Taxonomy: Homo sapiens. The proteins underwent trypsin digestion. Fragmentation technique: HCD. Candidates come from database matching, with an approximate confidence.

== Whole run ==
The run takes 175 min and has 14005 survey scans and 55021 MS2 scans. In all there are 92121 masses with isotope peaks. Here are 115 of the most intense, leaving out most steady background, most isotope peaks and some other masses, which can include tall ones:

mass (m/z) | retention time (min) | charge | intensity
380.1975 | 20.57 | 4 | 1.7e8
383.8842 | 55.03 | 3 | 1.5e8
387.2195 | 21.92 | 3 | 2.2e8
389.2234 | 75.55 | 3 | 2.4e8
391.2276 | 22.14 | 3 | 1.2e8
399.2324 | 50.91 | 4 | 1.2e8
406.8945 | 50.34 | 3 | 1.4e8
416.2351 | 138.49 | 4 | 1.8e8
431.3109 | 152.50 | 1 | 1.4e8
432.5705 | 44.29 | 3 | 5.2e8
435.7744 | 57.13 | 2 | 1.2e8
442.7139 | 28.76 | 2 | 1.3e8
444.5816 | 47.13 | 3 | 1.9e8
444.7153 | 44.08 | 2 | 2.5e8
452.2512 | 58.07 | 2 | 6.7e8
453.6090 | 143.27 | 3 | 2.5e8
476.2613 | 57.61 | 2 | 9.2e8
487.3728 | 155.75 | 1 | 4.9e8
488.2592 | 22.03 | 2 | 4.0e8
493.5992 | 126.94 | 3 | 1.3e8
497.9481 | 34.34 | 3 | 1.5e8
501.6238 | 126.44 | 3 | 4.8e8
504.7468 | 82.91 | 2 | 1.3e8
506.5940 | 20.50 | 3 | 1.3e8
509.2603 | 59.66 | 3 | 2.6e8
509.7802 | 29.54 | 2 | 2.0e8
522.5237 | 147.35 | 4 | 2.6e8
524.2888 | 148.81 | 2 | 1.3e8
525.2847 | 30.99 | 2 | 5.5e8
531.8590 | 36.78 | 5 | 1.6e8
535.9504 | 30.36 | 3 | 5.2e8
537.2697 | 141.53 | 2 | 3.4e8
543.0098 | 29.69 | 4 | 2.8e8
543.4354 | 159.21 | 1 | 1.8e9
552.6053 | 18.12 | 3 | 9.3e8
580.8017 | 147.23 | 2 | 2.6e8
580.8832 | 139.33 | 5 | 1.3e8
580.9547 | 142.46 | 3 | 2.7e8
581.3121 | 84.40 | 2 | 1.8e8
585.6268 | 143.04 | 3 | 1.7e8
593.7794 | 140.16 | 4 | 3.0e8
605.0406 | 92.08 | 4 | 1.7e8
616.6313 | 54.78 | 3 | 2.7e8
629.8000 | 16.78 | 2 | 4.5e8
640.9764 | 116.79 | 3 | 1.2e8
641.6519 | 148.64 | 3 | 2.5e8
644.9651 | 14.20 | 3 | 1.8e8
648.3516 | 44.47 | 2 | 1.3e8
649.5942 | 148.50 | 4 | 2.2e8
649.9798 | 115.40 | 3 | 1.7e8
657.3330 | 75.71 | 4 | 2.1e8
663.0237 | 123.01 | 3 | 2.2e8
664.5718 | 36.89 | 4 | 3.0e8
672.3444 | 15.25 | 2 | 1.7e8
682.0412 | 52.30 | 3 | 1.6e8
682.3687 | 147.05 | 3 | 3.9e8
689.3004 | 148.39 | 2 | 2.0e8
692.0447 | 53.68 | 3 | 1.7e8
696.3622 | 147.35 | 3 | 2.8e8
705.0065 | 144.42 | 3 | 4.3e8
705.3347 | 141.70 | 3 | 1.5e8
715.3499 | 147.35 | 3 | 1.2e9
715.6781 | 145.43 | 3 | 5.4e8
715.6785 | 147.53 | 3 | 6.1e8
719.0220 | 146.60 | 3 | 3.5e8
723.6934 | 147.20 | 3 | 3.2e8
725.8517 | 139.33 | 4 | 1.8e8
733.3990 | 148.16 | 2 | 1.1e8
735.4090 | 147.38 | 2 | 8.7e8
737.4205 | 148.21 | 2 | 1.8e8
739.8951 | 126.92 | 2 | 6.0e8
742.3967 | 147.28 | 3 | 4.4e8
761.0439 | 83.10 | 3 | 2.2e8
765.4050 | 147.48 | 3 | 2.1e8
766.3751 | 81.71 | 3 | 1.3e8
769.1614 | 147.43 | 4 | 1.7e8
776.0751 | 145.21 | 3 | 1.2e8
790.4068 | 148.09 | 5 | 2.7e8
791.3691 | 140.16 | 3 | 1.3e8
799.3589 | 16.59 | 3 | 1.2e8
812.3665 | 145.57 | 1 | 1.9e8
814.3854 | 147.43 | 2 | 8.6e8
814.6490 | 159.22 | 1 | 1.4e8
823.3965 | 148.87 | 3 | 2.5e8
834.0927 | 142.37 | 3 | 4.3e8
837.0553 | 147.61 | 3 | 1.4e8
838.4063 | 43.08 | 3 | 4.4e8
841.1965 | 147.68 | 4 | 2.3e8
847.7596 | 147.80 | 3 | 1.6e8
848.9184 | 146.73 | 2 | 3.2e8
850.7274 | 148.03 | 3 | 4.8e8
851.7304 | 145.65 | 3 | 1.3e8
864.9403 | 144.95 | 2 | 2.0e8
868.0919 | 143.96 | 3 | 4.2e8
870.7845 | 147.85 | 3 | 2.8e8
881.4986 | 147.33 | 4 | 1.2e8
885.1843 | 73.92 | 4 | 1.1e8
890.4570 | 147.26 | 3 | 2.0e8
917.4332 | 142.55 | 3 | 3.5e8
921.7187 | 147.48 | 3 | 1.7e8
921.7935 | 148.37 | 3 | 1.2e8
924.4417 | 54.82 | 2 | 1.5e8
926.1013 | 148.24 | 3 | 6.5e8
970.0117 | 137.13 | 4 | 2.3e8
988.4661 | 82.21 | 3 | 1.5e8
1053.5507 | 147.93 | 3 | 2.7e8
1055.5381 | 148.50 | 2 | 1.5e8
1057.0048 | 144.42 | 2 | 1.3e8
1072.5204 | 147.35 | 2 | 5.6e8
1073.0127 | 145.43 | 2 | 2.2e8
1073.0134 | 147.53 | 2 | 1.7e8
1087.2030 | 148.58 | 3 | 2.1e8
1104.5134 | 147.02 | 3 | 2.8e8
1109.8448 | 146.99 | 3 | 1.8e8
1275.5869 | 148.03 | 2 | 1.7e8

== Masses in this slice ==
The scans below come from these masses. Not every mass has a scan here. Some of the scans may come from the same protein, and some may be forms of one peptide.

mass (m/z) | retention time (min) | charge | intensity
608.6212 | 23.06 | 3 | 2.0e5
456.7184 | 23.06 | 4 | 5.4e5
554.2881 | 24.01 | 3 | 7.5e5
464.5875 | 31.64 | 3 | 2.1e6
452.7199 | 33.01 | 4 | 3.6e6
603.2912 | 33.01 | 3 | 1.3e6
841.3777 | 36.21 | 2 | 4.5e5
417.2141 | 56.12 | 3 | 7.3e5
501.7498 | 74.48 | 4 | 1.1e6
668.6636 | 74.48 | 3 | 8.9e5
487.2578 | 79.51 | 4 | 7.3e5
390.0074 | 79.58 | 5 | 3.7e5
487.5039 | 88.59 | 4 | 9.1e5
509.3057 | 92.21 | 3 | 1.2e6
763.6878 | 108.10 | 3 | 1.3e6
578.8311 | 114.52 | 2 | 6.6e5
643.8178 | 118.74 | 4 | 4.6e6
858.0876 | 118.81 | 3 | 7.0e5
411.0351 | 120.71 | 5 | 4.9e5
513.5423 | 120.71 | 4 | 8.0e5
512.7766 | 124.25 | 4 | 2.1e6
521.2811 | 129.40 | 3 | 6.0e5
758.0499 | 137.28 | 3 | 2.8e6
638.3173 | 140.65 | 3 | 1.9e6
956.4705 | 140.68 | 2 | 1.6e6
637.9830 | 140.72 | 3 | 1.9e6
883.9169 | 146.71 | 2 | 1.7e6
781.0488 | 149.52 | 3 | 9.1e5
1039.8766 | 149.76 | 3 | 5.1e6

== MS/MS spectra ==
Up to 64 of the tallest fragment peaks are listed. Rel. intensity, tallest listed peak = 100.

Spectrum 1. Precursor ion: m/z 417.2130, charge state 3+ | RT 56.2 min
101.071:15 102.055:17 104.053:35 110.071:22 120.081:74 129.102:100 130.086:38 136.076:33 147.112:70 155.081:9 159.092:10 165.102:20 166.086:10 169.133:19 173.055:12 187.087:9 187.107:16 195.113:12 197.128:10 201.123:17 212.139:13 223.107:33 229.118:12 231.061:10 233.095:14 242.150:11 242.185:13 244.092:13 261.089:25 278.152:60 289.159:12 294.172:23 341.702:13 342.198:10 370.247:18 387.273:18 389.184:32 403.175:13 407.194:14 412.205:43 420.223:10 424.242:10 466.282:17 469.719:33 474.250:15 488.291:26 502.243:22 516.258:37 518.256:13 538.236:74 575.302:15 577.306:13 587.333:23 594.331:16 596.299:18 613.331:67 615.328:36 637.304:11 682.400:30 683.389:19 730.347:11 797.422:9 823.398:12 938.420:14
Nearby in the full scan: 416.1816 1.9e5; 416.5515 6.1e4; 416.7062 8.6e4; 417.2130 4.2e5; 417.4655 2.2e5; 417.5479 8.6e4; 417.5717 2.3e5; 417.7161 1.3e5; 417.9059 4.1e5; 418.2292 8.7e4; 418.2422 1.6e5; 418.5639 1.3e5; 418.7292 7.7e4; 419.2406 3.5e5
What each peak is: 147.112 = y1 +K | 278.152 = y2 +M | 407.194 = y3 +E | 538.236 = y4 +M | 637.304 = y5 +V | 242.185 = b2 +KL | 370.247 = b3 +Q | 613.331 = b5 +QD | 129.102 = y1-H2O | 130.086 = y1-NH3 | 389.184 = y3-H2O | 596.299 = b5-NH3 | 101.071 = immonium Q | 102.055 = immonium E | 104.053 = immonium M
Peptide call: KLQQDVMEMK
Assignment confidence: confident, 99%
From: Kinesin-like protein KIF21A (KIF21A, Q7Z4S6)

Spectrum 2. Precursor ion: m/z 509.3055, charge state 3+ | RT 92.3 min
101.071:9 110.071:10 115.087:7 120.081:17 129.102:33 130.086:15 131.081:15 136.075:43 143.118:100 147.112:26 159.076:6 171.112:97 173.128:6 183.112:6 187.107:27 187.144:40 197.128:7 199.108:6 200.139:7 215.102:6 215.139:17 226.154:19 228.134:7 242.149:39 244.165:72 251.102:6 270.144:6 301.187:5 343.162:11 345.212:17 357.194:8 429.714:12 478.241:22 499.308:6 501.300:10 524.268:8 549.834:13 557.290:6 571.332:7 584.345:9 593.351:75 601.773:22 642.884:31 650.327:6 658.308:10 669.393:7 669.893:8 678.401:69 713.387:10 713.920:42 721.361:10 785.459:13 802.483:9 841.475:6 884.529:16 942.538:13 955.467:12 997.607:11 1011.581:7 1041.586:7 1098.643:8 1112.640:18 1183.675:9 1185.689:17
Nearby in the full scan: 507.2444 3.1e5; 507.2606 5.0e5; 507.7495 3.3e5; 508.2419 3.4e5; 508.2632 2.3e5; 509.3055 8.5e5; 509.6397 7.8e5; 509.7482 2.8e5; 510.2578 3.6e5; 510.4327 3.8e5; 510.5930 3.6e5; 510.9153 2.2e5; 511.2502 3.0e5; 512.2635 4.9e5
What each peak is: 147.112 = y1 +K | 244.165 = y2 +P | 345.212 = y3 +T | 785.459 = y7 | 884.529 = y8 +V | 997.607 = y9 +I | 499.308 = y9(2+) | 549.834 = y10(2+) +T | 1185.689 = y11 +S | 593.351 = y11(2+) | 642.884 = y12(2+) +V | 678.401 = y13(2+) +A | 713.920 = y14(2+) +A | 171.112 = b2 +VA | 242.149 = b3 +A | 129.102 = y1-H2O | 130.086 = y1-NH3 | 226.154 = y2-H2O | 584.345 = y11-H2O(2+) | 669.393 = y13-H2O(2+) | 669.893 = y13-NH3(2+) | 143.118 = a2 | 187.107 = int. VS | 187.144 = int. TI-CO | 197.128 = int. TI-H2O | 199.108 = int. TP | 215.139 = int. TI
Peptide call: VAAVSTIVNRGITPK
Assignment confidence: confident, 99%
From: Calcium-independent phospholipase A2-gamma (PNPLA8, Q9NP80)

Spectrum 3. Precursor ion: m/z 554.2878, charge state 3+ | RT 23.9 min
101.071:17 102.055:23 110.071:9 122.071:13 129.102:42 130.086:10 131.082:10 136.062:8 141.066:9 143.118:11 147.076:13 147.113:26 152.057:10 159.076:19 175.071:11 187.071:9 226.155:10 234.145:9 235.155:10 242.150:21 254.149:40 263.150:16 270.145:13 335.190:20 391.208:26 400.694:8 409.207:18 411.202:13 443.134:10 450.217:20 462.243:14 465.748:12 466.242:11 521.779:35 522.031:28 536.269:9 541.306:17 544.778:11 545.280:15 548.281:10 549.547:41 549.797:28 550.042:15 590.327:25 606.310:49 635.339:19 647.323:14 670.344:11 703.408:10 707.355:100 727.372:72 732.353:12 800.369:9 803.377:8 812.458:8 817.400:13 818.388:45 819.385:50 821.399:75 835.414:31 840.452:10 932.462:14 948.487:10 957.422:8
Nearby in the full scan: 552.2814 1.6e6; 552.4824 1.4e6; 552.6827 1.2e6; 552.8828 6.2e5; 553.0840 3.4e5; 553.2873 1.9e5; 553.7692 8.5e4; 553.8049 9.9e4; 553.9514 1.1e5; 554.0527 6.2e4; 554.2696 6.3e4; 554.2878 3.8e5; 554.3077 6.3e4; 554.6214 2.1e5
What each peak is: 147.113 = y1 +K | 635.339 = y6 | 821.399 = y8 +GE | 411.202 = y8(2+) | 541.306 = b5 | 670.344 = b6 +E | 727.372 = b7 +G | 840.452 = b8 +L | 129.102 = y1-H2O | 130.086 = y1-NH3 | 803.377 = y8-H2O | 812.458 = a8 | 548.281 = prec-H2O(3+) | 102.055 = immonium E
Peptide call: LREAAEGLGEDSTGKK
Assignment confidence: fairly confident, 90%
From: CRACD-like protein (CRACDL, Q6NV74)

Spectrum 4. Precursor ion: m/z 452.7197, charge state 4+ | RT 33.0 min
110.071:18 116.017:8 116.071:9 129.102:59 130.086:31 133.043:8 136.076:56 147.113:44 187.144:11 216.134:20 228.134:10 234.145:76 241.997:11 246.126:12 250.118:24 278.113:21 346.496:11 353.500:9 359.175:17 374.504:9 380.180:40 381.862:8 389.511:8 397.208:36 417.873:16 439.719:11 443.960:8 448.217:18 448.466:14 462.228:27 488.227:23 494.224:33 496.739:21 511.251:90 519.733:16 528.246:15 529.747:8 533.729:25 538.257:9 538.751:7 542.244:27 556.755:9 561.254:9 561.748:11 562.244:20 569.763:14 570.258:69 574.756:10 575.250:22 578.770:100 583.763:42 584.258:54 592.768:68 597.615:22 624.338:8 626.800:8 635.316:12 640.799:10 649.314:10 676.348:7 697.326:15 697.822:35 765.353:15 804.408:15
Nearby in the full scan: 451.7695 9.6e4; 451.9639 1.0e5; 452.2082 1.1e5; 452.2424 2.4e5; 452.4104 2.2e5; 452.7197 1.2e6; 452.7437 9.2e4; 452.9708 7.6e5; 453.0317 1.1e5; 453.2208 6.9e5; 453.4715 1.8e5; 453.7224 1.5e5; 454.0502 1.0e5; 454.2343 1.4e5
What each peak is: 147.113 = y1 +K | 234.145 = y2 +S | 397.208 = y3 +Y | 511.251 = y4 +N | 624.338 = y5 +I | 462.228 = b7(2+) | 542.244 = b8(2+) +C(cam) | 592.768 = b9(2+) +T | 649.314 = b10(2+) +I | 129.102 = y1-H2O | 130.086 = y1-NH3 | 216.134 = y2-H2O | 380.180 = y3-NH3 | 494.224 = y4-NH3 | 528.246 = y9-H2O(2+) | 561.254 = b4-H2O | 562.244 = b4-NH3 | 533.729 = b8-NH3(2+) | 583.763 = b9-H2O(2+) | 584.258 = b9-NH3(2+) | 640.799 = b10-NH3(2+) | 697.326 = b11-H2O(2+) | 697.822 = b11-NH3(2+) | 448.217 = prec-H2O(4+) | 448.466 = prec-NH3(4+) | 228.134 = int. IN | 250.118 = int. NY-CO | 278.113 = int. NY | 133.043 = immonium C(cam) | 136.076 = immonium Y
Peptide call: QYMRRSTC(cam)TINYSK
Assignment confidence: confident, 99%
From: Alpha-aminoadipic semialdehyde dehydrogenase (ALDH7A1, P49419)

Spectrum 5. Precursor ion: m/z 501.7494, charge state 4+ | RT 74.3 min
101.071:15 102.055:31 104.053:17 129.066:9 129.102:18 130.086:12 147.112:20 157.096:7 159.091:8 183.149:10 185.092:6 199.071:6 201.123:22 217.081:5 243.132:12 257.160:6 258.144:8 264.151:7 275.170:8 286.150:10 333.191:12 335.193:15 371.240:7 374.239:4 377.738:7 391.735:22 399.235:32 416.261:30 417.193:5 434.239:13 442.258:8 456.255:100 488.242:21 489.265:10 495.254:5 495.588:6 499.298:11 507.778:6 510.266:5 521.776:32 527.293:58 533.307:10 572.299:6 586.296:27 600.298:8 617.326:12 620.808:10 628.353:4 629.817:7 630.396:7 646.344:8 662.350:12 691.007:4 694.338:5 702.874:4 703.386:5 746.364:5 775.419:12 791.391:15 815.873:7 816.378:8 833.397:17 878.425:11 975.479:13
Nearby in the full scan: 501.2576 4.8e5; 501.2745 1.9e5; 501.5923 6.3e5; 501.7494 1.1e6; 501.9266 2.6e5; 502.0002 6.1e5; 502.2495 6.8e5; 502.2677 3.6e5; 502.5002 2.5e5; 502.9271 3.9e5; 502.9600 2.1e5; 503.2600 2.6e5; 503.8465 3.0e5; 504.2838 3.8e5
What each peak is: 147.112 = y1 +K | 275.170 = y2 +Q | 374.239 = y3 +V | 489.265 = y4 +D | 617.326 = y5 +Q | 746.364 = y6 +E | 833.397 = y7 +S | 243.132 = b4(2+) | 335.193 = b6(2+) +AL | 391.735 = b7(2+) +I | 456.255 = b8(2+) +E | 521.776 = b9(2+) +M | 586.296 = b10(2+) +E | 629.817 = b11(2+) +S | 694.338 = b12(2+) +E | 815.873 = b14(2+) +QD | 129.102 = y1-H2O | 130.086 = y1-NH3 | 257.160 = y2-H2O | 258.144 = y2-NH3 | 600.298 = y5-NH3 | 816.378 = y7-NH3 | 620.808 = b11-H2O(2+) | 199.071 = int. ES-H2O | 217.081 = int. ES | 101.071 = immonium Q | 102.055 = immonium E | 104.053 = immonium M
Peptide call: RRGDALIEMESEQDVQK
Assignment confidence: confident, 99%
From: G-rich sequence factor 1 (GRSF1, Q12849)
Looks chimeric with: RELQPSEEVTWK (3+), giving 286.150 = b2 | 333.191 = y2 | 399.235 = b3 | 434.239 = y3 | 527.293 = b4 | 533.307 = y4 | 662.350 = y5 | 791.391 = y6 | 878.425 = y7 | 975.479 = y8

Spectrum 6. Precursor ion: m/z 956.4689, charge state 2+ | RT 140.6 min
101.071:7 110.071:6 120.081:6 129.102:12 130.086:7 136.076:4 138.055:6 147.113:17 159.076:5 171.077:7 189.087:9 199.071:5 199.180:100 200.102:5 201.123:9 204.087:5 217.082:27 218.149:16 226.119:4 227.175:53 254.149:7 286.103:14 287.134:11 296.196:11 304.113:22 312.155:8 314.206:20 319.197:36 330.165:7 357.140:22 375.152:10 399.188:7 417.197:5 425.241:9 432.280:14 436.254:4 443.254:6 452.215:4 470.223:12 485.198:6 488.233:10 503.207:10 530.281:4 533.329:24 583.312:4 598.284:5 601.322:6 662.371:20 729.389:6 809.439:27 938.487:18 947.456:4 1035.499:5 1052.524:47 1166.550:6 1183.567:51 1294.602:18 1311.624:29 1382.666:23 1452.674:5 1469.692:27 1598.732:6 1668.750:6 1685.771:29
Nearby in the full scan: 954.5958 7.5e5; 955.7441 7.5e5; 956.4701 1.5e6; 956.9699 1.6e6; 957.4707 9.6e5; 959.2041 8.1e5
What each peak is: 147.113 = y1 +K | 218.149 = y2 +A | 319.197 = y3 +T | 432.280 = y4 +L | 533.329 = y5 +T | 662.371 = y6 +E | 809.439 = y7 +F | 938.487 = y8 +E | 1052.524 = y9 +N | 1183.567 = y10 +M | 1311.624 = y11 +Q | 1382.666 = y12 +A | 1469.692 = y13 +S | 1598.732 = y14 +E | 1685.771 = y15 +S | 227.175 = b2 +II | 314.206 = b3 +S | 443.254 = b4 +E | 530.281 = b5 +S | 601.322 = b6 +A | 129.102 = y1-H2O | 130.086 = y1-NH3 | 201.123 = y2-NH3 | 1035.499 = y9-NH3 | 1294.602 = y11-NH3 | 1452.674 = y13-NH3 | 1668.750 = y15-NH3 | 296.196 = b3-H2O | 425.241 = b4-H2O | 583.312 = b6-H2O | 199.180 = a2 | 159.076 = int. SA | 189.087 = int. SE-CO | 199.071 = int. SE-H2O | 200.102 = int. AQ | 217.082 = int. SE | 286.103 = int. SES-H2O | 287.134 = int. SAQ | 304.113 = int. SES | 312.155 = int. ISE-H2O | 330.165 = int. ISE | 375.152 = int. SESA | 417.197 = int. ISES | 101.071 = immonium Q | 120.081 = immonium F
Peptide call: IISESAQMNEFETLTAK
Assignment confidence: confident, 99%
From: Kinesin-like protein KIF21A (KIF21A, Q7Z4S6)

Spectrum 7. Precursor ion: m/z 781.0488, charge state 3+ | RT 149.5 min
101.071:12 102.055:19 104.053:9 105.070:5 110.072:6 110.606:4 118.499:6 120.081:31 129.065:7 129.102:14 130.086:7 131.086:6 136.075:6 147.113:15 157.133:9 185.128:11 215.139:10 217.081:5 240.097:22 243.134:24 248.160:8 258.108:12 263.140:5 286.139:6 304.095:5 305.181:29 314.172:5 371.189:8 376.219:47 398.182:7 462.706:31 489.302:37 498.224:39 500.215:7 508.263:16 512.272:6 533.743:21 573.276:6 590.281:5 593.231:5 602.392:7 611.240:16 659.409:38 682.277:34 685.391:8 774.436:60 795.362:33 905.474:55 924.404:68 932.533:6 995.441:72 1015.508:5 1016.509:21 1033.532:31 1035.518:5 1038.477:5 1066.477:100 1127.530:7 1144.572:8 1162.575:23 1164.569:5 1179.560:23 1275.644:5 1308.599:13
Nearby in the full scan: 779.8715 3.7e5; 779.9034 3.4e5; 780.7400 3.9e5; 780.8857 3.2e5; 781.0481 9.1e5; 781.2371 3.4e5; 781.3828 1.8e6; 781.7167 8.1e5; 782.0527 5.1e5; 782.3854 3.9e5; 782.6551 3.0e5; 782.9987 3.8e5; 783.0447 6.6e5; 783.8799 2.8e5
What each peak is: 147.113 = y1 +K | 248.160 = y2 +T | 305.181 = y3 +G | 376.219 = y4 +A | 489.302 = y5 +I | 602.392 = y6 +I | 659.409 = y7 +G | 774.436 = y8 +D | 905.474 = y9 +M | 1033.532 = y10 +Q | 1162.575 = y11 +E | 611.240 = b6 | 682.277 = b7 +A | 795.362 = b8 +L | 398.182 = b8(2+) | 924.404 = b9 +E | 462.706 = b9(2+) | 995.441 = b10 +A | 498.224 = b10(2+) | 1066.477 = b11 +A | 533.743 = b11(2+) | 1179.560 = b12 +L | 590.281 = b12(2+) | 1308.599 = b13 +E | 129.102 = y1-H2O | 130.086 = y1-NH3 | 1016.509 = y10-NH3 | 508.263 = y10-H2O(2+) | 1144.572 = y11-H2O | 573.276 = y11-NH3(2+) | 593.231 = b6-H2O | 1038.477 = b21-H2O(2+) | 129.065 = int. AG | 157.133 = int. AL-CO | 185.128 = int. AL | 215.139 = int. LE-CO | 240.097 = int. EQ-H2O | 243.134 = int. LE | 258.108 = int. EQ | 286.139 = int. DGI | 304.095 = int. MDG | 314.172 = int. ALE | 371.189 = int. LEQ | 101.071 = immonium Q | 102.055 = immonium E | 104.053 = immonium M | 110.072 = immonium H
Peptide call: (ac)-ASDASHALEAALEQMDGIIAGTK
Assignment confidence: confident, 99%
From: Liprin-beta-2 (PPFIBP2, Q8ND30)

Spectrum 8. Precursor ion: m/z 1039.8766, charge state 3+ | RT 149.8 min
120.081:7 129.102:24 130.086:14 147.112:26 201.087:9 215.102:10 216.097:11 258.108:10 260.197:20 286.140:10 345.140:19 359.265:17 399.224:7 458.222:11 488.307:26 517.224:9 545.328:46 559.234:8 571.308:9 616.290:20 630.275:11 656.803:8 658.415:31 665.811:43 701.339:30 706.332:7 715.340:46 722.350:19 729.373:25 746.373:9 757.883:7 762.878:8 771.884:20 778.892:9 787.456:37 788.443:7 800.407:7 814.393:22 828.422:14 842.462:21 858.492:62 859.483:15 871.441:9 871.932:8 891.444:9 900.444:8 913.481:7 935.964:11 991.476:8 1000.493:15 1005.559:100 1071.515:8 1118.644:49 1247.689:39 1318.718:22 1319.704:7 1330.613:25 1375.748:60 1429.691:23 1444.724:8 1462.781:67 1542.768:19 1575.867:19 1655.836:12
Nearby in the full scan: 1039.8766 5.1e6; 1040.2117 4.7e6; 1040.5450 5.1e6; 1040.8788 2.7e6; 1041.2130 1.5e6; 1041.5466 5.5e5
What each peak is: 147.112 = y1 +K | 260.197 = y2 +I | 359.265 = y3 +V | 488.307 = y4 +E | 545.328 = y5 +G | 658.415 = y6 +L | 787.456 = y7 +E | 858.492 = y8 +A | 1005.559 = y9 +F | 1118.644 = y10 +I | 1247.689 = y11 +E | 1318.718 = y12 +A | 1375.748 = y13 +G | 1462.781 = y14 +S | 1575.867 = y15 +L | 788.443 = y15(2+) | 215.102 = b2 +VD | 559.234 = b5 +SQE | 630.275 = b6 +A | 814.393 = b8 +AL | 1071.515 = b10 +KE | 1330.613 = b13 +SGD | 665.811 = b13(2+) | 1429.691 = b14 +V | 715.340 = b14(2+) | 1542.768 = b15 +L | 771.884 = b15(2+) | 1655.836 = b16 +L | 828.422 = b16(2+) | 871.932 = b17(2+) +S | 900.444 = b18(2+) +G | 935.964 = b19(2+) +A | 1000.493 = b20(2+) +E | 129.102 = y1-H2O | 130.086 = y1-NH3 | 656.803 = b13-H2O(2+) | 706.332 = b14-H2O(2+) | 762.878 = b15-H2O(2+) | 891.444 = b18-H2O(2+) | 991.476 = b20-H2O(2+) | 201.087 = int. EA | 216.097 = int. SQ | 258.108 = int. QE | 286.140 = int. GEV | 345.140 = int. SQE | 399.224 = int. LGEV | 120.081 = immonium F
Peptide call: VDSQEAALKESGDVLLSGAEIFAELGEVIK
Assignment confidence: confident, 99%
From: Ketimine reductase mu-crystallin (CRYM, Q14894)

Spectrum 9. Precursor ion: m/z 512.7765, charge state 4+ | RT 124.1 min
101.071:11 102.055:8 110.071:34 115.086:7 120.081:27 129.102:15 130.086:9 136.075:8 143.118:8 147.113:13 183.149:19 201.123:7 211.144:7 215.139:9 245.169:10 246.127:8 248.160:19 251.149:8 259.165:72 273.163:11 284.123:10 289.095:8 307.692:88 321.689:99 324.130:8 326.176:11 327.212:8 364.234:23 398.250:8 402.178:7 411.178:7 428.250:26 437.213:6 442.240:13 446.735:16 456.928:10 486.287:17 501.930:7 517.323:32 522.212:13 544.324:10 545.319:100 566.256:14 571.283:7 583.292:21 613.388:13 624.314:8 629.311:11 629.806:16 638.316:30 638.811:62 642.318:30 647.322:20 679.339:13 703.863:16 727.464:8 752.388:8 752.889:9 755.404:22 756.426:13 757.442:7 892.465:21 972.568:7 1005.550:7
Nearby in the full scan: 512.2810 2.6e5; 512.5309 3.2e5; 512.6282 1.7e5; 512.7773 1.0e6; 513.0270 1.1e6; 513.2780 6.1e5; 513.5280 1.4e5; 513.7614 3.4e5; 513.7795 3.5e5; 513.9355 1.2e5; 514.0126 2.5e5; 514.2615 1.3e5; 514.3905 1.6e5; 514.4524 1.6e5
What each peak is: 147.113 = y1 +K | 248.160 = y2 +T | 442.240 = y4 +GH | 571.283 = y5 +E | 642.318 = y6 +A | 755.404 = y7 +I | 892.465 = y8 +H | 446.735 = y8(2+) | 1005.550 = y9 +I | 583.292 = y10(2+) +C(cam) | 647.322 = y11(2+) +Q | 703.863 = y12(2+) +L | 752.388 = y13(2+) +P | 501.930 = y13(3+) | 327.212 = b3 +GIR | 398.250 = b4 +A | 545.319 = b5 +F | 273.163 = b5(2+) | 321.689 = b6(2+) +P | 129.102 = y1-H2O | 130.086 = y1-NH3 | 624.314 = y6-H2O | 638.316 = y11-H2O(2+) | 638.811 = y11-NH3(2+) | 143.118 = a2 | 517.323 = a5 | 183.149 = int. PL-CO | 211.144 = int. PL | 251.149 = int. IH | 289.095 = int. QC(cam) | 324.130 = int. EGH | 364.234 = int. IHI | 402.178 = int. LQC(cam) | 411.178 = int. C(cam)IH | 101.071 = immonium Q | 102.055 = immonium E | 110.071 = immonium H | 120.081 = immonium F | 752.889 = y13(2+) M+1
Peptide call: GIRAFPLQC(cam)IHIAEGHTK
Assignment confidence: confident, 99%
From: Kinesin-like protein KIF21A (KIF21A, Q7Z4S6)
Looks chimeric with: LEGHELPADLPPHLVPPSK (4+), giving 428.250 = y4 | 437.213 = b4 | 566.256 = b5 | 679.339 = b6

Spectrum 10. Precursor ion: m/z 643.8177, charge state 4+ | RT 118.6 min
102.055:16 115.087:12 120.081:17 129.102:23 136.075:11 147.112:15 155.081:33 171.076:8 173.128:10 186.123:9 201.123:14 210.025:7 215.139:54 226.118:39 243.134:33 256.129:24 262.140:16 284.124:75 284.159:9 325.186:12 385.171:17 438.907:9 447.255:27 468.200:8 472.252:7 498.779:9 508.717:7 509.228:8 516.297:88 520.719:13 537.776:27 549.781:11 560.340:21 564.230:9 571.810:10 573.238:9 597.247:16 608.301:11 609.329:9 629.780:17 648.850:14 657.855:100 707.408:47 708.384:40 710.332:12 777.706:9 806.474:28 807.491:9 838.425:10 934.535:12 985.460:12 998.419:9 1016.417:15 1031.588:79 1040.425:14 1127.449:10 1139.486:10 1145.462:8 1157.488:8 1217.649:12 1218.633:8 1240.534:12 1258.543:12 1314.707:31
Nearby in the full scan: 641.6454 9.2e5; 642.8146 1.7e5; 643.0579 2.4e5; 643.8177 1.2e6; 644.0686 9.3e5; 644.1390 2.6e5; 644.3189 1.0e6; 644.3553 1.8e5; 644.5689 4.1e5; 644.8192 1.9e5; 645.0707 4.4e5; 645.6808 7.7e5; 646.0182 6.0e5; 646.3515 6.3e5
What each peak is: 147.112 = y1 +K | 262.140 = y2 +D | 447.255 = y4 +GK | 560.340 = y5 +L | 707.408 = y6 +F | 806.474 = y7 +V | 934.535 = y8 +Q | 1031.588 = y9 +P | 516.297 = y9(2+) | 1217.649 = y11 +GE | 609.329 = y11(2+) | 1314.707 = y12 +P | 657.855 = y12(2+) | 438.907 = y12(3+) | 708.384 = y13(2+) +T | 243.134 = b2 +IE | 597.247 = b5 +GC(cam)H | 710.332 = b6 +I | 1258.543 = b11 | 629.780 = b11(2+) | 129.102 = y1-H2O | 571.810 = y10-H2O(2+) | 648.850 = y12-H2O(2+) | 1040.425 = b9-H2O | 520.719 = b9-H2O(2+) | 1139.486 = b10-H2O | 1240.534 = b11-H2O | 215.139 = a2 | 155.081 = int. PG | 173.128 = int. VT-CO | 186.123 = int. GK | 201.123 = int. VT | 226.118 = int. PQ | 256.129 = int. TPG | 284.124 = int. PGE | 325.186 = int. PQV | 385.171 = int. TPGE | 468.200 = int. GC(cam)HI | 472.252 = int. PQVF | 608.301 = int. PGEPQV | 102.055 = immonium E | 120.081 = immonium F
Peptide call: IEGC(cam)HIC(cam)TSVTPGEPQVFLGKDK
Assignment confidence: confident, 99%
From: Kinesin-like protein KIF21A (KIF21A, Q7Z4S6)

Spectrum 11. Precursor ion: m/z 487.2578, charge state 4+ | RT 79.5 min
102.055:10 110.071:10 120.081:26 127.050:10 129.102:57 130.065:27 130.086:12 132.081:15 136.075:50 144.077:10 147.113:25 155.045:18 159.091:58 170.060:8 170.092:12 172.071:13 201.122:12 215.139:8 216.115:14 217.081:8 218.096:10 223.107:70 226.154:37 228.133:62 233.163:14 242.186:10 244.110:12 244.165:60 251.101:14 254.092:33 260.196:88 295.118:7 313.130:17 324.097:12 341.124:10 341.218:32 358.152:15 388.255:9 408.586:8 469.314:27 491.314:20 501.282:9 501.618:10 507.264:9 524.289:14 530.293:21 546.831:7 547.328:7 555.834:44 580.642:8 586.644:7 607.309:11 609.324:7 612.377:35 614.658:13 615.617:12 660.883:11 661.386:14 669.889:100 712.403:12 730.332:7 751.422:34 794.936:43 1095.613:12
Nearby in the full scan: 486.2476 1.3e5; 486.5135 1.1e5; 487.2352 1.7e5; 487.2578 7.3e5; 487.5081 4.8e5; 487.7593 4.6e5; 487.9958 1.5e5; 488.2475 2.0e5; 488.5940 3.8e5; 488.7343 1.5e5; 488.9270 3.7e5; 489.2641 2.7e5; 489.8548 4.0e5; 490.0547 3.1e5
What each peak is: 147.113 = y1 +K | 244.165 = y2 +P | 469.314 = y4 +PK | 491.314 = y8(2+) | 555.834 = y9(2+) +E | 612.377 = y10(2+) +I | 408.586 = y10(3+) | 669.889 = y11(2+) +D | 751.422 = y12(2+) +Y | 501.282 = y12(3+) | 794.936 = y13(2+) +S | 530.293 = y13(3+) | 172.071 = b2 +NG | 358.152 = b3 +W | 129.102 = y1-H2O | 130.086 = y1-NH3 | 226.154 = y2-H2O | 546.831 = y9-H2O(2+) | 660.883 = y11-H2O(2+) | 155.045 = b2-NH3 | 341.124 = b3-NH3 | 144.077 = a2 | 216.115 = int. GW-CO | 223.107 = int. SY-CO | 244.110 = int. GW | 251.101 = int. SY | 102.055 = immonium E | 136.075 = immonium Y | 159.091 = immonium W | 501.618 = y12(3+) M+1 | 547.328 = y9-H2O(2+) M+1 | 661.386 = y11-H2O(2+) M+1
Peptide call: NGWSYDIEERKVPKPK
Assignment confidence: confident, 99%
From: NADH dehydrogenase [ubiquinone] iron-sulfur protein 4, mitochondrial (NDUFS4, O43181)

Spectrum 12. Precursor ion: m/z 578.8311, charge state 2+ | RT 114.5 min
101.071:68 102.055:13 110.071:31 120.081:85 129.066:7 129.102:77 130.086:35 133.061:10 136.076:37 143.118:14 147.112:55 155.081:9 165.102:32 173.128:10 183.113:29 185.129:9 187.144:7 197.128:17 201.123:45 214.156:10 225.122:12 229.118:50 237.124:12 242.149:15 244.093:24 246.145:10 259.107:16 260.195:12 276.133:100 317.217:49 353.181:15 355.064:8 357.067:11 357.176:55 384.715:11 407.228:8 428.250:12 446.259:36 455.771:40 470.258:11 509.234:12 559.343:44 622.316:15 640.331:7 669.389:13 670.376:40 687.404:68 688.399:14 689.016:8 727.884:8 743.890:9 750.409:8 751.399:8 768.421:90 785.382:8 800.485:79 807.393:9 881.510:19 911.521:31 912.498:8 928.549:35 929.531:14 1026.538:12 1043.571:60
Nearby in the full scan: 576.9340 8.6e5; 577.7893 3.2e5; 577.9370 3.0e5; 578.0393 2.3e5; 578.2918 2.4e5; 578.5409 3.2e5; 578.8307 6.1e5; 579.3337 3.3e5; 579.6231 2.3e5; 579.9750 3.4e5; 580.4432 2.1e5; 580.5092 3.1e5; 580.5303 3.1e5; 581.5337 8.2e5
What each peak is: 147.112 = y1 +K | 260.195 = y2 +L | 317.217 = y3 +G | 446.259 = y4 +E | 559.343 = y5 +L | 687.404 = y6 +Q | 800.485 = y7 +L | 928.549 = y8 +Q | 1043.571 = y9 +D | 229.118 = b2 +LD | 357.176 = b3 +Q | 470.258 = b4 +L | 129.102 = y1-H2O | 130.086 = y1-NH3 | 428.250 = y4-H2O | 669.389 = y6-H2O | 670.376 = y6-NH3 | 911.521 = y8-NH3 | 455.771 = y8-H2O(2+) | 1026.538 = y9-NH3 | 201.123 = a2 | 214.156 = int. QL-CO | 242.149 = int. QL | 244.093 = int. DQ | 101.071 = immonium Q | 102.055 = immonium E
Peptide call: LDQLQLEGLK
Assignment confidence: confident, 99%
From: Calcium-independent phospholipase A2-gamma (PNPLA8, Q9NP80)

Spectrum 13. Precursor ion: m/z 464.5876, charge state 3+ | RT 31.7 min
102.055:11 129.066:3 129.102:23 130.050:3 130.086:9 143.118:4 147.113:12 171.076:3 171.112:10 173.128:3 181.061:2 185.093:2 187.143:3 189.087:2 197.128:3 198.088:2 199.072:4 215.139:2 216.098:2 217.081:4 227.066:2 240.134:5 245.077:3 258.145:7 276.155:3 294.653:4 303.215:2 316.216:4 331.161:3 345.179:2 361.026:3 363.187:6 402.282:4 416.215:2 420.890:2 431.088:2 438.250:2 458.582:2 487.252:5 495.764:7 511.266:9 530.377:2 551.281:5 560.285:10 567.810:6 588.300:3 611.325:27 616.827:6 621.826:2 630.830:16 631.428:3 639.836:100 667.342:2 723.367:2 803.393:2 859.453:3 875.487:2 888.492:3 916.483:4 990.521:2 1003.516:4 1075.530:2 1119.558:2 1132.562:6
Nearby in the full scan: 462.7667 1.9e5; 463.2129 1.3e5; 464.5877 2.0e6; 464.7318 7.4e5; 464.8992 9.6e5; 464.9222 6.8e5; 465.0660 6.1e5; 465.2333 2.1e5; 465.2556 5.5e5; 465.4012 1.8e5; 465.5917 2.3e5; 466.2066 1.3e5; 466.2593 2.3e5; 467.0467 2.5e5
What each peak is: 147.113 = y1 +K | 276.155 = y2 +E | 363.187 = y3 +S | 511.266 = y9(2+) | 567.810 = y10(2+) +I | 611.325 = y11(2+) +S | 639.836 = y12(2+) +G | 171.112 = b2 +IG | 258.145 = b3 +S | 916.483 = b9 | 129.102 = y1-H2O | 130.086 = y1-NH3 | 345.179 = y3-H2O | 1003.516 = y9-H2O | 630.830 = y12-H2O(2+) | 240.134 = b3-H2O | 143.118 = a2 | 888.492 = a9 | 458.582 = prec-H2O(3+) | 189.087 = int. SE-CO | 198.088 = int. QS-H2O | 199.072 = int. SE-H2O | 216.098 = int. QS | 217.081 = int. SE | 416.215 = int. QSSL | 102.055 = immonium E
Peptide call: IGSISRQSSLSEK
Assignment confidence: confident, 99%
From: Kinesin-like protein KIF21A (KIF21A, Q7Z4S6)

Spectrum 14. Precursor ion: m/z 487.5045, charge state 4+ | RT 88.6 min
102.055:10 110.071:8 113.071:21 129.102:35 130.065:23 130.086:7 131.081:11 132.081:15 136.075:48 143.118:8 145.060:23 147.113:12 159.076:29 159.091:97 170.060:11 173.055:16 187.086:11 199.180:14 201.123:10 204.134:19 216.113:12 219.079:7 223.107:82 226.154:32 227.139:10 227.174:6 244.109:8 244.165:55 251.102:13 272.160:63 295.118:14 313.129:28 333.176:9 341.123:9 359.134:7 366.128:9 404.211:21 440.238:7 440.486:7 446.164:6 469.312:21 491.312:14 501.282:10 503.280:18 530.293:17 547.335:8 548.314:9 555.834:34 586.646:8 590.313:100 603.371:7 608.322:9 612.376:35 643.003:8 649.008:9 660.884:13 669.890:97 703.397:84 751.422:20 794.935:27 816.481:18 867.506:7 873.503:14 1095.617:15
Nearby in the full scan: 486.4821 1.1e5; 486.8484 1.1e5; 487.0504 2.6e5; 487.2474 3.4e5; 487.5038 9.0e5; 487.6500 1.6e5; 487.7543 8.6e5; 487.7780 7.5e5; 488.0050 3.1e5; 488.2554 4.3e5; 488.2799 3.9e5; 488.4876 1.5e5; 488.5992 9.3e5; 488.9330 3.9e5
Compared with scan 11, this peptide measures about 0.99 Da heavier. Shared peaks include scan 11's y8(2+), y9(2+), y10(2+), y11(2+), y12(2+), y12(3+), y13(2+) and y13(3+). Moved by the same mass: scan 11's b2 to 173.055, b3 to 359.134.
What each peak is: 147.113 = y1 +K | 244.165 = y2 +P | 469.312 = y4 +PK | 491.312 = y8(2+) | 555.834 = y9(2+) +E | 612.376 = y10(2+) +I | 669.890 = y11(2+) +D | 751.422 = y12(2+) +Y | 501.282 = y12(3+) | 794.935 = y13(2+) +S | 530.293 = y13(3+) | 173.055 = b2 +N(deam)G | 359.134 = b3 +W | 446.164 = b4 +S | 129.102 = y1-H2O | 130.086 = y1-NH3 | 226.154 = y2-H2O | 227.139 = y2-NH3 | 603.371 = y10-H2O(2+) | 660.884 = y11-H2O(2+) | 341.123 = b3-H2O | 145.060 = a2 | 216.113 = int. GW-CO | 223.107 = int. SY-CO | 244.109 = int. GW | 251.102 = int. SY | 366.128 = int. SYD | 102.055 = immonium E | 136.075 = immonium Y | 159.091 = immonium W
Peptide call: N(deam)GWSYDIEERKVPKPK
Assignment confidence: confident, 98%
From: NADH dehydrogenase [ubiquinone] iron-sulfur protein 4, mitochondrial (NDUFS4, O43181)

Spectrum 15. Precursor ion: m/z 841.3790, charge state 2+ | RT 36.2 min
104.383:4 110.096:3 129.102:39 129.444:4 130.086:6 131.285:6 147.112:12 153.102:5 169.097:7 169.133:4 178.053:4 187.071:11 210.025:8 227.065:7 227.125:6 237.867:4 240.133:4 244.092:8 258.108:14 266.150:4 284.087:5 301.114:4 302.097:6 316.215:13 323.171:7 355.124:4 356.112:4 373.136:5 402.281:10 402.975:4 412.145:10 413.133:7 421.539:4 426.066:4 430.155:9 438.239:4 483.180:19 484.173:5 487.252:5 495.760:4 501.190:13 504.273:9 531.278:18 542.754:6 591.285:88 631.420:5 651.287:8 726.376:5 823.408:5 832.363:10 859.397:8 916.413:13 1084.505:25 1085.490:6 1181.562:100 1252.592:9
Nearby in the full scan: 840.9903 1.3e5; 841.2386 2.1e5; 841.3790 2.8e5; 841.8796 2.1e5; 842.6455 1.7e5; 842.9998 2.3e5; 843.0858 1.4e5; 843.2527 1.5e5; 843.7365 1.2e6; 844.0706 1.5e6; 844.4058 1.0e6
What each peak is: 147.112 = y1 +K | 531.278 = y5 | 859.397 = y8 +PC(cam)A | 916.413 = y9 +G | 1084.505 = y11 +PA | 542.754 = y11(2+) | 1181.562 = y12 +P | 591.285 = y12(2+) | 1252.592 = y13 +A | 244.092 = b2 +QD | 301.114 = b3 +G | 430.155 = b4 +E | 501.190 = b5 +A | 129.102 = y1-H2O | 130.086 = y1-NH3 | 227.065 = b2-NH3 | 284.087 = b3-NH3 | 412.145 = b4-H2O | 413.133 = b4-NH3 | 483.180 = b5-H2O | 484.173 = b5-NH3 | 832.363 = prec-H2O(2+) | 169.097 = int. AP | 187.071 = int. GE | 240.133 = int. APA | 258.108 = int. GEA | 266.150 = int. APP | 302.097 = int. DGE | 323.171 = int. PPAG | 373.136 = int. DGEA
Peptide call: QDGEAPPAGPC(cam)APATDK
Assignment confidence: confident, 99%
From: CRACD-like protein (CRACDL, Q6NV74)

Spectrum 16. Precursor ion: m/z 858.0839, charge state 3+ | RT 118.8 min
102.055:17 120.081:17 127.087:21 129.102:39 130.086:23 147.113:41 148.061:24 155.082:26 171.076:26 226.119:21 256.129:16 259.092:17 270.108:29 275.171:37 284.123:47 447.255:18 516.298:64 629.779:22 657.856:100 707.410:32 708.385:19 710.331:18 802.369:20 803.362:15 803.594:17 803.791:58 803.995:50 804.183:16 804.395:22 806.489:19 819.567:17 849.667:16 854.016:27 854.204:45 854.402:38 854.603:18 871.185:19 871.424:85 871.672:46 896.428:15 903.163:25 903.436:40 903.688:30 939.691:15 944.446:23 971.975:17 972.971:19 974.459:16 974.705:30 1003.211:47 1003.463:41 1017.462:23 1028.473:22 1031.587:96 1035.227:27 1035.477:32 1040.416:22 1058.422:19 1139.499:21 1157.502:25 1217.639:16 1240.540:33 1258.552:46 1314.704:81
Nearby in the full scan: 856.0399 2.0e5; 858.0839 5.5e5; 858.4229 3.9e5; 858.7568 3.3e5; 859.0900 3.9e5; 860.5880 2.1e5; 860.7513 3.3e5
Same neutral mass as scan 10, at another charge and at about the same time. Recurring here: that scan's y6, y7, y9, y9(2+), y11, y12, y12(2+) and y13(2+).
What each peak is: 147.113 = y1 +K | 447.255 = y4 +GKD | 707.410 = y6 +FL | 806.489 = y7 +V | 1031.587 = y9 +PQ | 516.298 = y9(2+) | 1217.639 = y11 +GE | 1314.704 = y12 +P | 657.856 = y12(2+) | 708.385 = y13(2+) +T | 710.331 = b6 | 1058.422 = b9 +C(cam)TS | 1157.502 = b10 +V | 1258.552 = b11 +T | 629.779 = b11(2+) | 129.102 = y1-H2O | 130.086 = y1-NH3 | 1040.416 = b9-H2O | 1139.499 = b10-H2O | 1240.540 = b11-H2O | 256.129 = int. TPG | 284.123 = int. PGE | 102.055 = immonium E | 120.081 = immonium F
Peptide call: IEGC(cam)HIC(cam)TSVTPGEPQVFLGKDK
Assignment confidence: fairly confident, 90%
From: Kinesin-like protein KIF21A (KIF21A, Q7Z4S6)

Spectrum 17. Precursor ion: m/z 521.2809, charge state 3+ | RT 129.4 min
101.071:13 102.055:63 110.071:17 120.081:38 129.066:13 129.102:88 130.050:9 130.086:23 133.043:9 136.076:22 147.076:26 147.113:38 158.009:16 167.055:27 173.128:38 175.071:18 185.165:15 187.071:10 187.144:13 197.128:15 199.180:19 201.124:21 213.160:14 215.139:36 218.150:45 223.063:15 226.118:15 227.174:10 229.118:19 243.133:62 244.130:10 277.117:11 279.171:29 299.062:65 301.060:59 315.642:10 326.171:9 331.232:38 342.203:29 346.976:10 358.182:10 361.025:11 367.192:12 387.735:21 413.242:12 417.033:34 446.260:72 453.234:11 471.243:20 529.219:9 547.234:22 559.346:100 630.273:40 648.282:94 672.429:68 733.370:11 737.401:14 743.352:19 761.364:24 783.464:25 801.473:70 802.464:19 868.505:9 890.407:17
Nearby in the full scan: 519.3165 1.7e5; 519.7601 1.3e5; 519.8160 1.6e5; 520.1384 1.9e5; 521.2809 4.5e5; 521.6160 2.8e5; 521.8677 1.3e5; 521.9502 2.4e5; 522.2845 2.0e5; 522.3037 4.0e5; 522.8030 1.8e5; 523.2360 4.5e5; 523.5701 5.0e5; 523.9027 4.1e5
What each peak is: 147.113 = y1 +K | 218.150 = y2 +A | 331.232 = y3 +L | 446.260 = y4 +D | 559.346 = y5 +I | 672.429 = y6 +I | 801.473 = y7 +E | 175.071 = b2 +SS | 547.234 = b5 +DKE | 648.282 = b6 +T | 761.364 = b7 +I | 890.407 = b8 +E | 129.102 = y1-H2O | 130.086 = y1-NH3 | 201.124 = y2-NH3 | 783.464 = y7-H2O | 529.219 = b5-H2O | 630.273 = b6-H2O | 315.642 = b6-H2O(2+) | 743.352 = b7-H2O | 147.076 = a2 | 733.370 = a7 | 187.144 = int. TI-CO | 197.128 = int. TI-H2O | 199.180 = int. II-CO | 215.139 = int. TI | 227.174 = int. II | 229.118 = int. ID | 243.133 = int. IE | 244.130 = int. DK | 342.203 = int. IID | 413.242 = int. IDLA | 471.243 = int. EIID | 102.055 = immonium E
Peptide call: SSDKETIEIIDLAK
Assignment confidence: confident, 99%
From: Kinesin-like protein KIF21A (KIF21A, Q7Z4S6)

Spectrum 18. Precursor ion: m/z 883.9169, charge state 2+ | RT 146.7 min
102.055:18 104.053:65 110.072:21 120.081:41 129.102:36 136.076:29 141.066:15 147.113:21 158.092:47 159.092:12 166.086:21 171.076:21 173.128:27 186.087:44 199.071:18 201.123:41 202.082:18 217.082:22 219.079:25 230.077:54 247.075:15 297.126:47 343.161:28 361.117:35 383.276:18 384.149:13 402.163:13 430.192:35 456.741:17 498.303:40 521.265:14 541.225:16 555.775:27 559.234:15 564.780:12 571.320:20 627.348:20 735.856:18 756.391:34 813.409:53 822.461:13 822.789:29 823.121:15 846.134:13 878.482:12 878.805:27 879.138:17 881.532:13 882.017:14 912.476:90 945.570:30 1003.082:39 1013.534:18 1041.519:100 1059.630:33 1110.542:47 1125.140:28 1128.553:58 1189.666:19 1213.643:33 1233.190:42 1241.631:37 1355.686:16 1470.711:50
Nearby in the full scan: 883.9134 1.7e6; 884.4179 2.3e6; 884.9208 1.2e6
What each peak is: 166.086 = y1 +F | 297.126 = y2 +M | 383.276 = b3 +RII | 498.303 = b4 +D | 627.348 = b5 +E | 756.391 = b6 +E | 813.409 = b7 +G | 912.476 = b8 +V | 456.741 = b8(2+) | 1041.519 = b9 +E | 521.265 = b9(2+) | 1128.553 = b10 +S | 564.780 = b10(2+) | 1241.631 = b11 +I | 1355.686 = b12 +N | 1470.711 = b13 +D | 735.856 = b13(2+) | 1110.542 = b10-H2O | 555.775 = b10-H2O(2+) | 1213.643 = a11 | 173.128 = int. SI-CO | 199.071 = int. ES-H2O | 201.123 = int. SI | 202.082 = int. ND-CO | 217.082 = int. ES | 219.079 = int. DM-CO | 230.077 = int. ND | 247.075 = int. DM | 343.161 = int. IND | 361.117 = int. NDM | 430.192 = int. SIND | 102.055 = immonium E | 104.053 = immonium M | 120.081 = immonium F
Peptide call: RIIDEEGVESINDMF
Assignment confidence: confident, 99%
From: Kinesin-like protein KIF21A (KIF21A, Q7Z4S6)

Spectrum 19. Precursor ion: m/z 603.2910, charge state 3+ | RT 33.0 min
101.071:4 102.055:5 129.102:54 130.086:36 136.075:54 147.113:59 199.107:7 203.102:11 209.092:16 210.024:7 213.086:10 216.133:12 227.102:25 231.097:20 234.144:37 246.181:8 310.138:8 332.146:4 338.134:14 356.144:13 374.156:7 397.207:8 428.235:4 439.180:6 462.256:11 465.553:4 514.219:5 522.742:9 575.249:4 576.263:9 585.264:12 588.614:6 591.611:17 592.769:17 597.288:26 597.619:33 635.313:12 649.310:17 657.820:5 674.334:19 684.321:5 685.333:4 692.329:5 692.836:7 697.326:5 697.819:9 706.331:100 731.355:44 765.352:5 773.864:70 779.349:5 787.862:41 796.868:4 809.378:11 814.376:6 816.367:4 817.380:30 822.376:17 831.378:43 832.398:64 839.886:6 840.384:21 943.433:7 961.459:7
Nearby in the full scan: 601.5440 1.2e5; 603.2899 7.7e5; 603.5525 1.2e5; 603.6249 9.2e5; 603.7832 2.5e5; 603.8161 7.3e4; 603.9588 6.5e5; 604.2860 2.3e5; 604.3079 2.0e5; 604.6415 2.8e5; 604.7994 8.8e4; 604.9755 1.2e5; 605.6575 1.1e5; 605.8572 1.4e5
Same neutral mass as scan 4, at another charge and at about the same time. The peaks in common include that scan's b9(2+), b10(2+), y1, y2 and y3.
What each peak is: 147.113 = y1 +K | 234.144 = y2 +S | 397.207 = y3 +Y | 199.107 = y3(2+) | 592.769 = b9(2+) | 649.310 = b10(2+) +I | 706.331 = b11(2+) +N | 787.862 = b12(2+) +Y | 831.378 = b13(2+) +S | 129.102 = y1-H2O | 130.086 = y1-NH3 | 216.133 = y2-H2O | 697.326 = b11-H2O(2+) | 697.819 = b11-NH3(2+) | 779.349 = b12-NH3(2+) | 822.376 = b13-H2O(2+) | 101.071 = a1 | 597.288 = prec-H2O(3+) | 597.619 = prec-NH3(3+) | 136.075 = immonium Y
Peptide call: QYMRRSTC(cam)TINYSK
Assignment confidence: fairly confident, 90%
From: Alpha-aminoadipic semialdehyde dehydrogenase (ALDH7A1, P49419)

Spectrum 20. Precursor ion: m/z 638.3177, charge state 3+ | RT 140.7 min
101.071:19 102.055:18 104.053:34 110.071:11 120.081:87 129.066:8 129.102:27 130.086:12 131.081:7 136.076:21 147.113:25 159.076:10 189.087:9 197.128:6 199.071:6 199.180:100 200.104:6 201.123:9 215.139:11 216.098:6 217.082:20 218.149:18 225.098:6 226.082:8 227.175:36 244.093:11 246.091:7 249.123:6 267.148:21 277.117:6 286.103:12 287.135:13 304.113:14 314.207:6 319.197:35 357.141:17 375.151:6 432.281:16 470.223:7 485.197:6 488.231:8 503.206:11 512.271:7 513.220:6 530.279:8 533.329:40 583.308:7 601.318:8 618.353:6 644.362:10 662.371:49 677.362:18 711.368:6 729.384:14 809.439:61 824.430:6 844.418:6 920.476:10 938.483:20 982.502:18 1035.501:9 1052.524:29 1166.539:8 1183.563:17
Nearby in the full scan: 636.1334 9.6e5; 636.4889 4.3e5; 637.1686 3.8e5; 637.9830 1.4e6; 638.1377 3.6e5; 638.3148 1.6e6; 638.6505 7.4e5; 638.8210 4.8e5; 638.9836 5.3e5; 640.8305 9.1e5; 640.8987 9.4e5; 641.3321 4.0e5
What each peak is: 147.113 = y1 +K | 218.149 = y2 +A | 319.197 = y3 +T | 432.281 = y4 +L | 533.329 = y5 +T | 662.371 = y6 +E | 809.439 = y7 +F | 938.483 = y8 +E | 1052.524 = y9 +N | 1183.563 = y10 +M | 227.175 = b2 +II | 314.207 = b3 +S | 530.279 = b5 +ES | 601.318 = b6 +A | 129.102 = y1-H2O | 130.086 = y1-NH3 | 201.123 = y2-NH3 | 644.362 = y6-H2O | 920.476 = y8-H2O | 1035.501 = y9-NH3 | 1166.539 = y10-NH3 | 512.271 = b5-H2O | 583.308 = b6-H2O | 711.368 = b7-H2O | 199.180 = a2 | 131.081 = int. SA-CO | 159.076 = int. SA | 189.087 = int. SE-CO | 197.128 = int. TL-H2O | 199.071 = int. SE-H2O | 200.104 = int. AQ | 215.139 = int. TL | 216.098 = int. NE-CO | 217.082 = int. SE | 226.082 = int. NE-H2O | 244.093 = int. NE | 246.091 = int. MN | 249.123 = int. EF-CO | 277.117 = int. EF | 286.103 = int. SES-H2O | 287.135 = int. SAQ | 304.113 = int. SES | 375.151 = int. SESA | 101.071 = immonium Q | 102.055 = immonium E | 104.053 = immonium M | 120.081 = immonium F
Peptide call: IISESAQMNEFETLTAK isolated at M+1
Assignment confidence: confident, 99%
From: Kinesin-like protein KIF21A (KIF21A, Q7Z4S6)

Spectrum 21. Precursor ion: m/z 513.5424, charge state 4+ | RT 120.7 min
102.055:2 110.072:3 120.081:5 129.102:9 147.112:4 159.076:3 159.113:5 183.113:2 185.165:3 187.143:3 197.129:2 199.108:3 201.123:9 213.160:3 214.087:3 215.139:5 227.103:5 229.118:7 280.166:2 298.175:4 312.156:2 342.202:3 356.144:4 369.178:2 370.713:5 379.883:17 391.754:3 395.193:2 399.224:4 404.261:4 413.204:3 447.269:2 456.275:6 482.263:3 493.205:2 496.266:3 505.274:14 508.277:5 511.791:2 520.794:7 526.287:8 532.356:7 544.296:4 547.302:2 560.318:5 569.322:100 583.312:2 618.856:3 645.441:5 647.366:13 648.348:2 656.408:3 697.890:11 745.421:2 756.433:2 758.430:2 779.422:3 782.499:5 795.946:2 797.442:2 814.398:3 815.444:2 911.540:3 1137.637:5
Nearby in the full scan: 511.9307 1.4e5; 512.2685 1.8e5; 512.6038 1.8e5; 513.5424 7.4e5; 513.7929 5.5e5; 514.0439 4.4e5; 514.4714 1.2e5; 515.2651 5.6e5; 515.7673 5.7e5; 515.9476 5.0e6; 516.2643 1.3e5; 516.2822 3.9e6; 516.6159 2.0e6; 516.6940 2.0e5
What each peak is: 147.112 = y1 +K | 404.261 = y3 +TR | 532.356 = y4 +K | 645.441 = y5 +I | 782.499 = y6 +H | 391.754 = y6(2+) | 911.540 = y7 +E | 456.275 = y7(2+) | 520.794 = y8(2+) +E | 1137.637 = y9 +P | 569.322 = y9(2+) | 379.883 = y9(3+) | 618.856 = y10(2+) +V | 647.366 = y11(2+) +G | 697.890 = y12(2+) +T | 229.118 = b2 +LD | 342.202 = b3 +I | 544.296 = b5 +TT | 758.430 = b7 +LT | 815.444 = b8 +G | 129.102 = y1-H2O | 447.269 = y7-H2O(2+) | 511.791 = y8-H2O(2+) | 560.318 = y9-H2O(2+) | 745.421 = y13-H2O(2+) | 795.946 = y14-H2O(2+) | 526.287 = b5-H2O | 797.442 = b8-H2O | 201.123 = a2 | 159.076 = int. TG | 187.143 = int. IT-CO | 197.129 = int. VP | 199.108 = int. PE-CO | 215.139 = int. IT | 227.103 = int. PE | 356.144 = int. PEE | 493.205 = int. PEEH | 102.055 = immonium E | 110.072 = immonium H
Peptide call: LDITTLTGVPEEHIKTRK
Assignment confidence: confident, 99%
From: NADH dehydrogenase [ubiquinone] iron-sulfur protein 4, mitochondrial (NDUFS4, O43181)

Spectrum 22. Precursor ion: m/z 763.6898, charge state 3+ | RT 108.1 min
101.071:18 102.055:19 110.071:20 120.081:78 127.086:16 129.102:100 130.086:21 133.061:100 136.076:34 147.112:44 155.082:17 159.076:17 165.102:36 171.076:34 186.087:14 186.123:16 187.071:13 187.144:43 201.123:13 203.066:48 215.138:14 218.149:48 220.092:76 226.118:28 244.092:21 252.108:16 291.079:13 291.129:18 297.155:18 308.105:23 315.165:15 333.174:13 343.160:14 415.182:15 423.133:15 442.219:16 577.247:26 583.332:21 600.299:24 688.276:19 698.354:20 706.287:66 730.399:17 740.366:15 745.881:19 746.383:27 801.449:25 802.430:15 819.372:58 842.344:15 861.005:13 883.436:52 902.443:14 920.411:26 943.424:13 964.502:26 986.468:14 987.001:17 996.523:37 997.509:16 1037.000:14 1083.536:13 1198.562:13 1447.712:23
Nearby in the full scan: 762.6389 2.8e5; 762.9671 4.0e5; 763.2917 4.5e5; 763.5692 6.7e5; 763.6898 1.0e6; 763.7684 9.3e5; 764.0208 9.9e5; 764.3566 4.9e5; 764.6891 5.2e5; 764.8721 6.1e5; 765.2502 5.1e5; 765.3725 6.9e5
What each peak is: 133.061 = y1 +N | 220.092 = y2 +S | 291.129 = y3 +A | 583.332 = b5 | 698.354 = b6 +D | 883.436 = b8 +GQ | 442.219 = b8(2+) | 996.523 = b9 +I | 1083.536 = b10 +S | 1198.562 = b11 +D | 943.424 = b18(2+) | 203.066 = y2-NH3 | 688.276 = y7-NH3 | 343.160 = int. GDLG | 415.182 = int. DLGE | 101.071 = immonium Q | 102.055 = immonium E
Peptide call: ARNLQDGQISDTGDLGEDIASN
Assignment confidence: fairly confident, 90%
From: Kinesin-like protein KIF21A (KIF21A, Q7Z4S6)

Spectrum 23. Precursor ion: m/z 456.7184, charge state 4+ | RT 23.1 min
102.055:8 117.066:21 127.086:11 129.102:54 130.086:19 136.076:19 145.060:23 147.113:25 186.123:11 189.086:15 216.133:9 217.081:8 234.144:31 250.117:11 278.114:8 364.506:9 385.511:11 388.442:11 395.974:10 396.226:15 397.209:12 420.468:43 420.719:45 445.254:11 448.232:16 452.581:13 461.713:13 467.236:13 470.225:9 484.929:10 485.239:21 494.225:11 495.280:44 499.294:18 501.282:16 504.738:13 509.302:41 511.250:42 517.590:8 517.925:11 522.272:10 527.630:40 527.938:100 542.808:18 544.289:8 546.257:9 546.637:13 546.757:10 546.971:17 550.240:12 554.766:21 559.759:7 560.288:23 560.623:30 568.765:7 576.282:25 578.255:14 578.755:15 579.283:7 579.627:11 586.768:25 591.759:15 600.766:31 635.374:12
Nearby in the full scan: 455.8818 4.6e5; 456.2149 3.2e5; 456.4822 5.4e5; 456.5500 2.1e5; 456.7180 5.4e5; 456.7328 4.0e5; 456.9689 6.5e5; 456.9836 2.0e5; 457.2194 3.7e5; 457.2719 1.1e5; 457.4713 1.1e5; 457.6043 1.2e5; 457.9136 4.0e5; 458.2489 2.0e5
Relative to scan 19, this peptide measures about 15.99 Da heavier. Shared peaks include scan 19's y1, y2 and y3. Moved by the same mass, divided by the ion's charge: scan 19's b9(2+) to 600.766.
What each peak is: 147.113 = y1 +K | 234.144 = y2 +S | 397.209 = y3 +Y | 511.250 = y4 +N | 470.225 = b7(2+) | 550.240 = b8(2+) +C(cam) | 600.766 = b9(2+) +T | 129.102 = y1-H2O | 130.086 = y1-NH3 | 216.133 = y2-H2O | 494.225 = y4-NH3 | 461.713 = b7-NH3(2+) | 591.759 = b9-H2O(2+) | 136.076 = immonium Y
Peptide call: QYM(ox)RRSTC(cam)TINYSK
Assignment confidence: confident, 99%
From: Alpha-aminoadipic semialdehyde dehydrogenase (ALDH7A1, P49419)

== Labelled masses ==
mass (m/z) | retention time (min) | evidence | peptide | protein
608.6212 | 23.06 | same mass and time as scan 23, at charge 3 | QYM(ox)RRSTC(cam)TINYSK | ALDH7A1
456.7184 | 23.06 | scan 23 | QYM(ox)RRSTC(cam)TINYSK | ALDH7A1
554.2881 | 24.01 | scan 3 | LREAAEGLGEDSTGKK | CRACDL
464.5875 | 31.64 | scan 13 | IGSISRQSSLSEK | KIF21A
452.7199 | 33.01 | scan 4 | QYMRRSTC(cam)TINYSK | ALDH7A1
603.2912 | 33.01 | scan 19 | QYMRRSTC(cam)TINYSK | ALDH7A1
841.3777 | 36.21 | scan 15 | QDGEAPPAGPC(cam)APATDK | CRACDL
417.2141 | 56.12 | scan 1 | KLQQDVMEMK | KIF21A
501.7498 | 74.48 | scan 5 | RRGDALIEMESEQDVQK | GRSF1
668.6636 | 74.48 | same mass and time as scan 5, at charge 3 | RRGDALIEMESEQDVQK | GRSF1
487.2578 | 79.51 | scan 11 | NGWSYDIEERKVPKPK | NDUFS4
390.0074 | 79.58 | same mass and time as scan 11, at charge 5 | NGWSYDIEERKVPKPK | NDUFS4
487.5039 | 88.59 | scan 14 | N(deam)GWSYDIEERKVPKPK | NDUFS4
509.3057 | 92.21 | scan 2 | VAAVSTIVNRGITPK | PNPLA8
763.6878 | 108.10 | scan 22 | ARNLQDGQISDTGDLGEDIASN | KIF21A
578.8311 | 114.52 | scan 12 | LDQLQLEGLK | PNPLA8
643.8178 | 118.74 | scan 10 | IEGC(cam)HIC(cam)TSVTPGEPQVFLGKDK | KIF21A
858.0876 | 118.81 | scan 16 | IEGC(cam)HIC(cam)TSVTPGEPQVFLGKDK | KIF21A
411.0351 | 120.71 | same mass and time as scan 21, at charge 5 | LDITTLTGVPEEHIKTRK | NDUFS4
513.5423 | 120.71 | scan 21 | LDITTLTGVPEEHIKTRK | NDUFS4
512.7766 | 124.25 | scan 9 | GIRAFPLQC(cam)IHIAEGHTK | KIF21A
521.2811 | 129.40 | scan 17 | SSDKETIEIIDLAK | KIF21A
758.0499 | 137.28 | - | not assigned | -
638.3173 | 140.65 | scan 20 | IISESAQMNEFETLTAK isolated at M+1 | KIF21A
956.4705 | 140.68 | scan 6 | IISESAQMNEFETLTAK | KIF21A
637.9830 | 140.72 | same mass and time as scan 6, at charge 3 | IISESAQMNEFETLTAK | KIF21A
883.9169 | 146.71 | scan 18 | RIIDEEGVESINDMF | KIF21A
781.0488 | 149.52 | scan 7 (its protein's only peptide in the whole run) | (ac)-ASDASHALEAALEQMDGIIAGTK | PPFIBP2 (rests on one peptide)
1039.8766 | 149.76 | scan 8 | VDSQEAALKESGDVLLSGAEIFAELGEVIK | CRYM

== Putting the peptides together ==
- Scans 1, 6, 9, 10, 13, 16, 17, 18, 20 and 22: 8 peptides of Kinesin-like protein KIF21A (KIF21A, Q7Z4S6). These scans cover residues 25-47, 253-269, 408-422, 529-542, 758-767, 1221-1233, 1331-1348 and 1653-1674 of its 1674 residues.
- Scans 2 and 12: 2 peptides of Calcium-independent phospholipase A2-gamma (PNPLA8, Q9NP80). These scans cover residues 562-576 and 727-736 of its 782 residues.
- Scans 3 and 15: 2 peptides of CRACD-like protein (CRACDL, Q6NV74). These scans cover residues 11-26 and 371-387 of its 962 residues.
- Scans 11, 14 and 21: 2 peptides of NADH dehydrogenase [ubiquinone] iron-sulfur protein 4, mitochondrial (NDUFS4, O43181). These scans cover residues 59-76 and 141-156 of its 175 residues.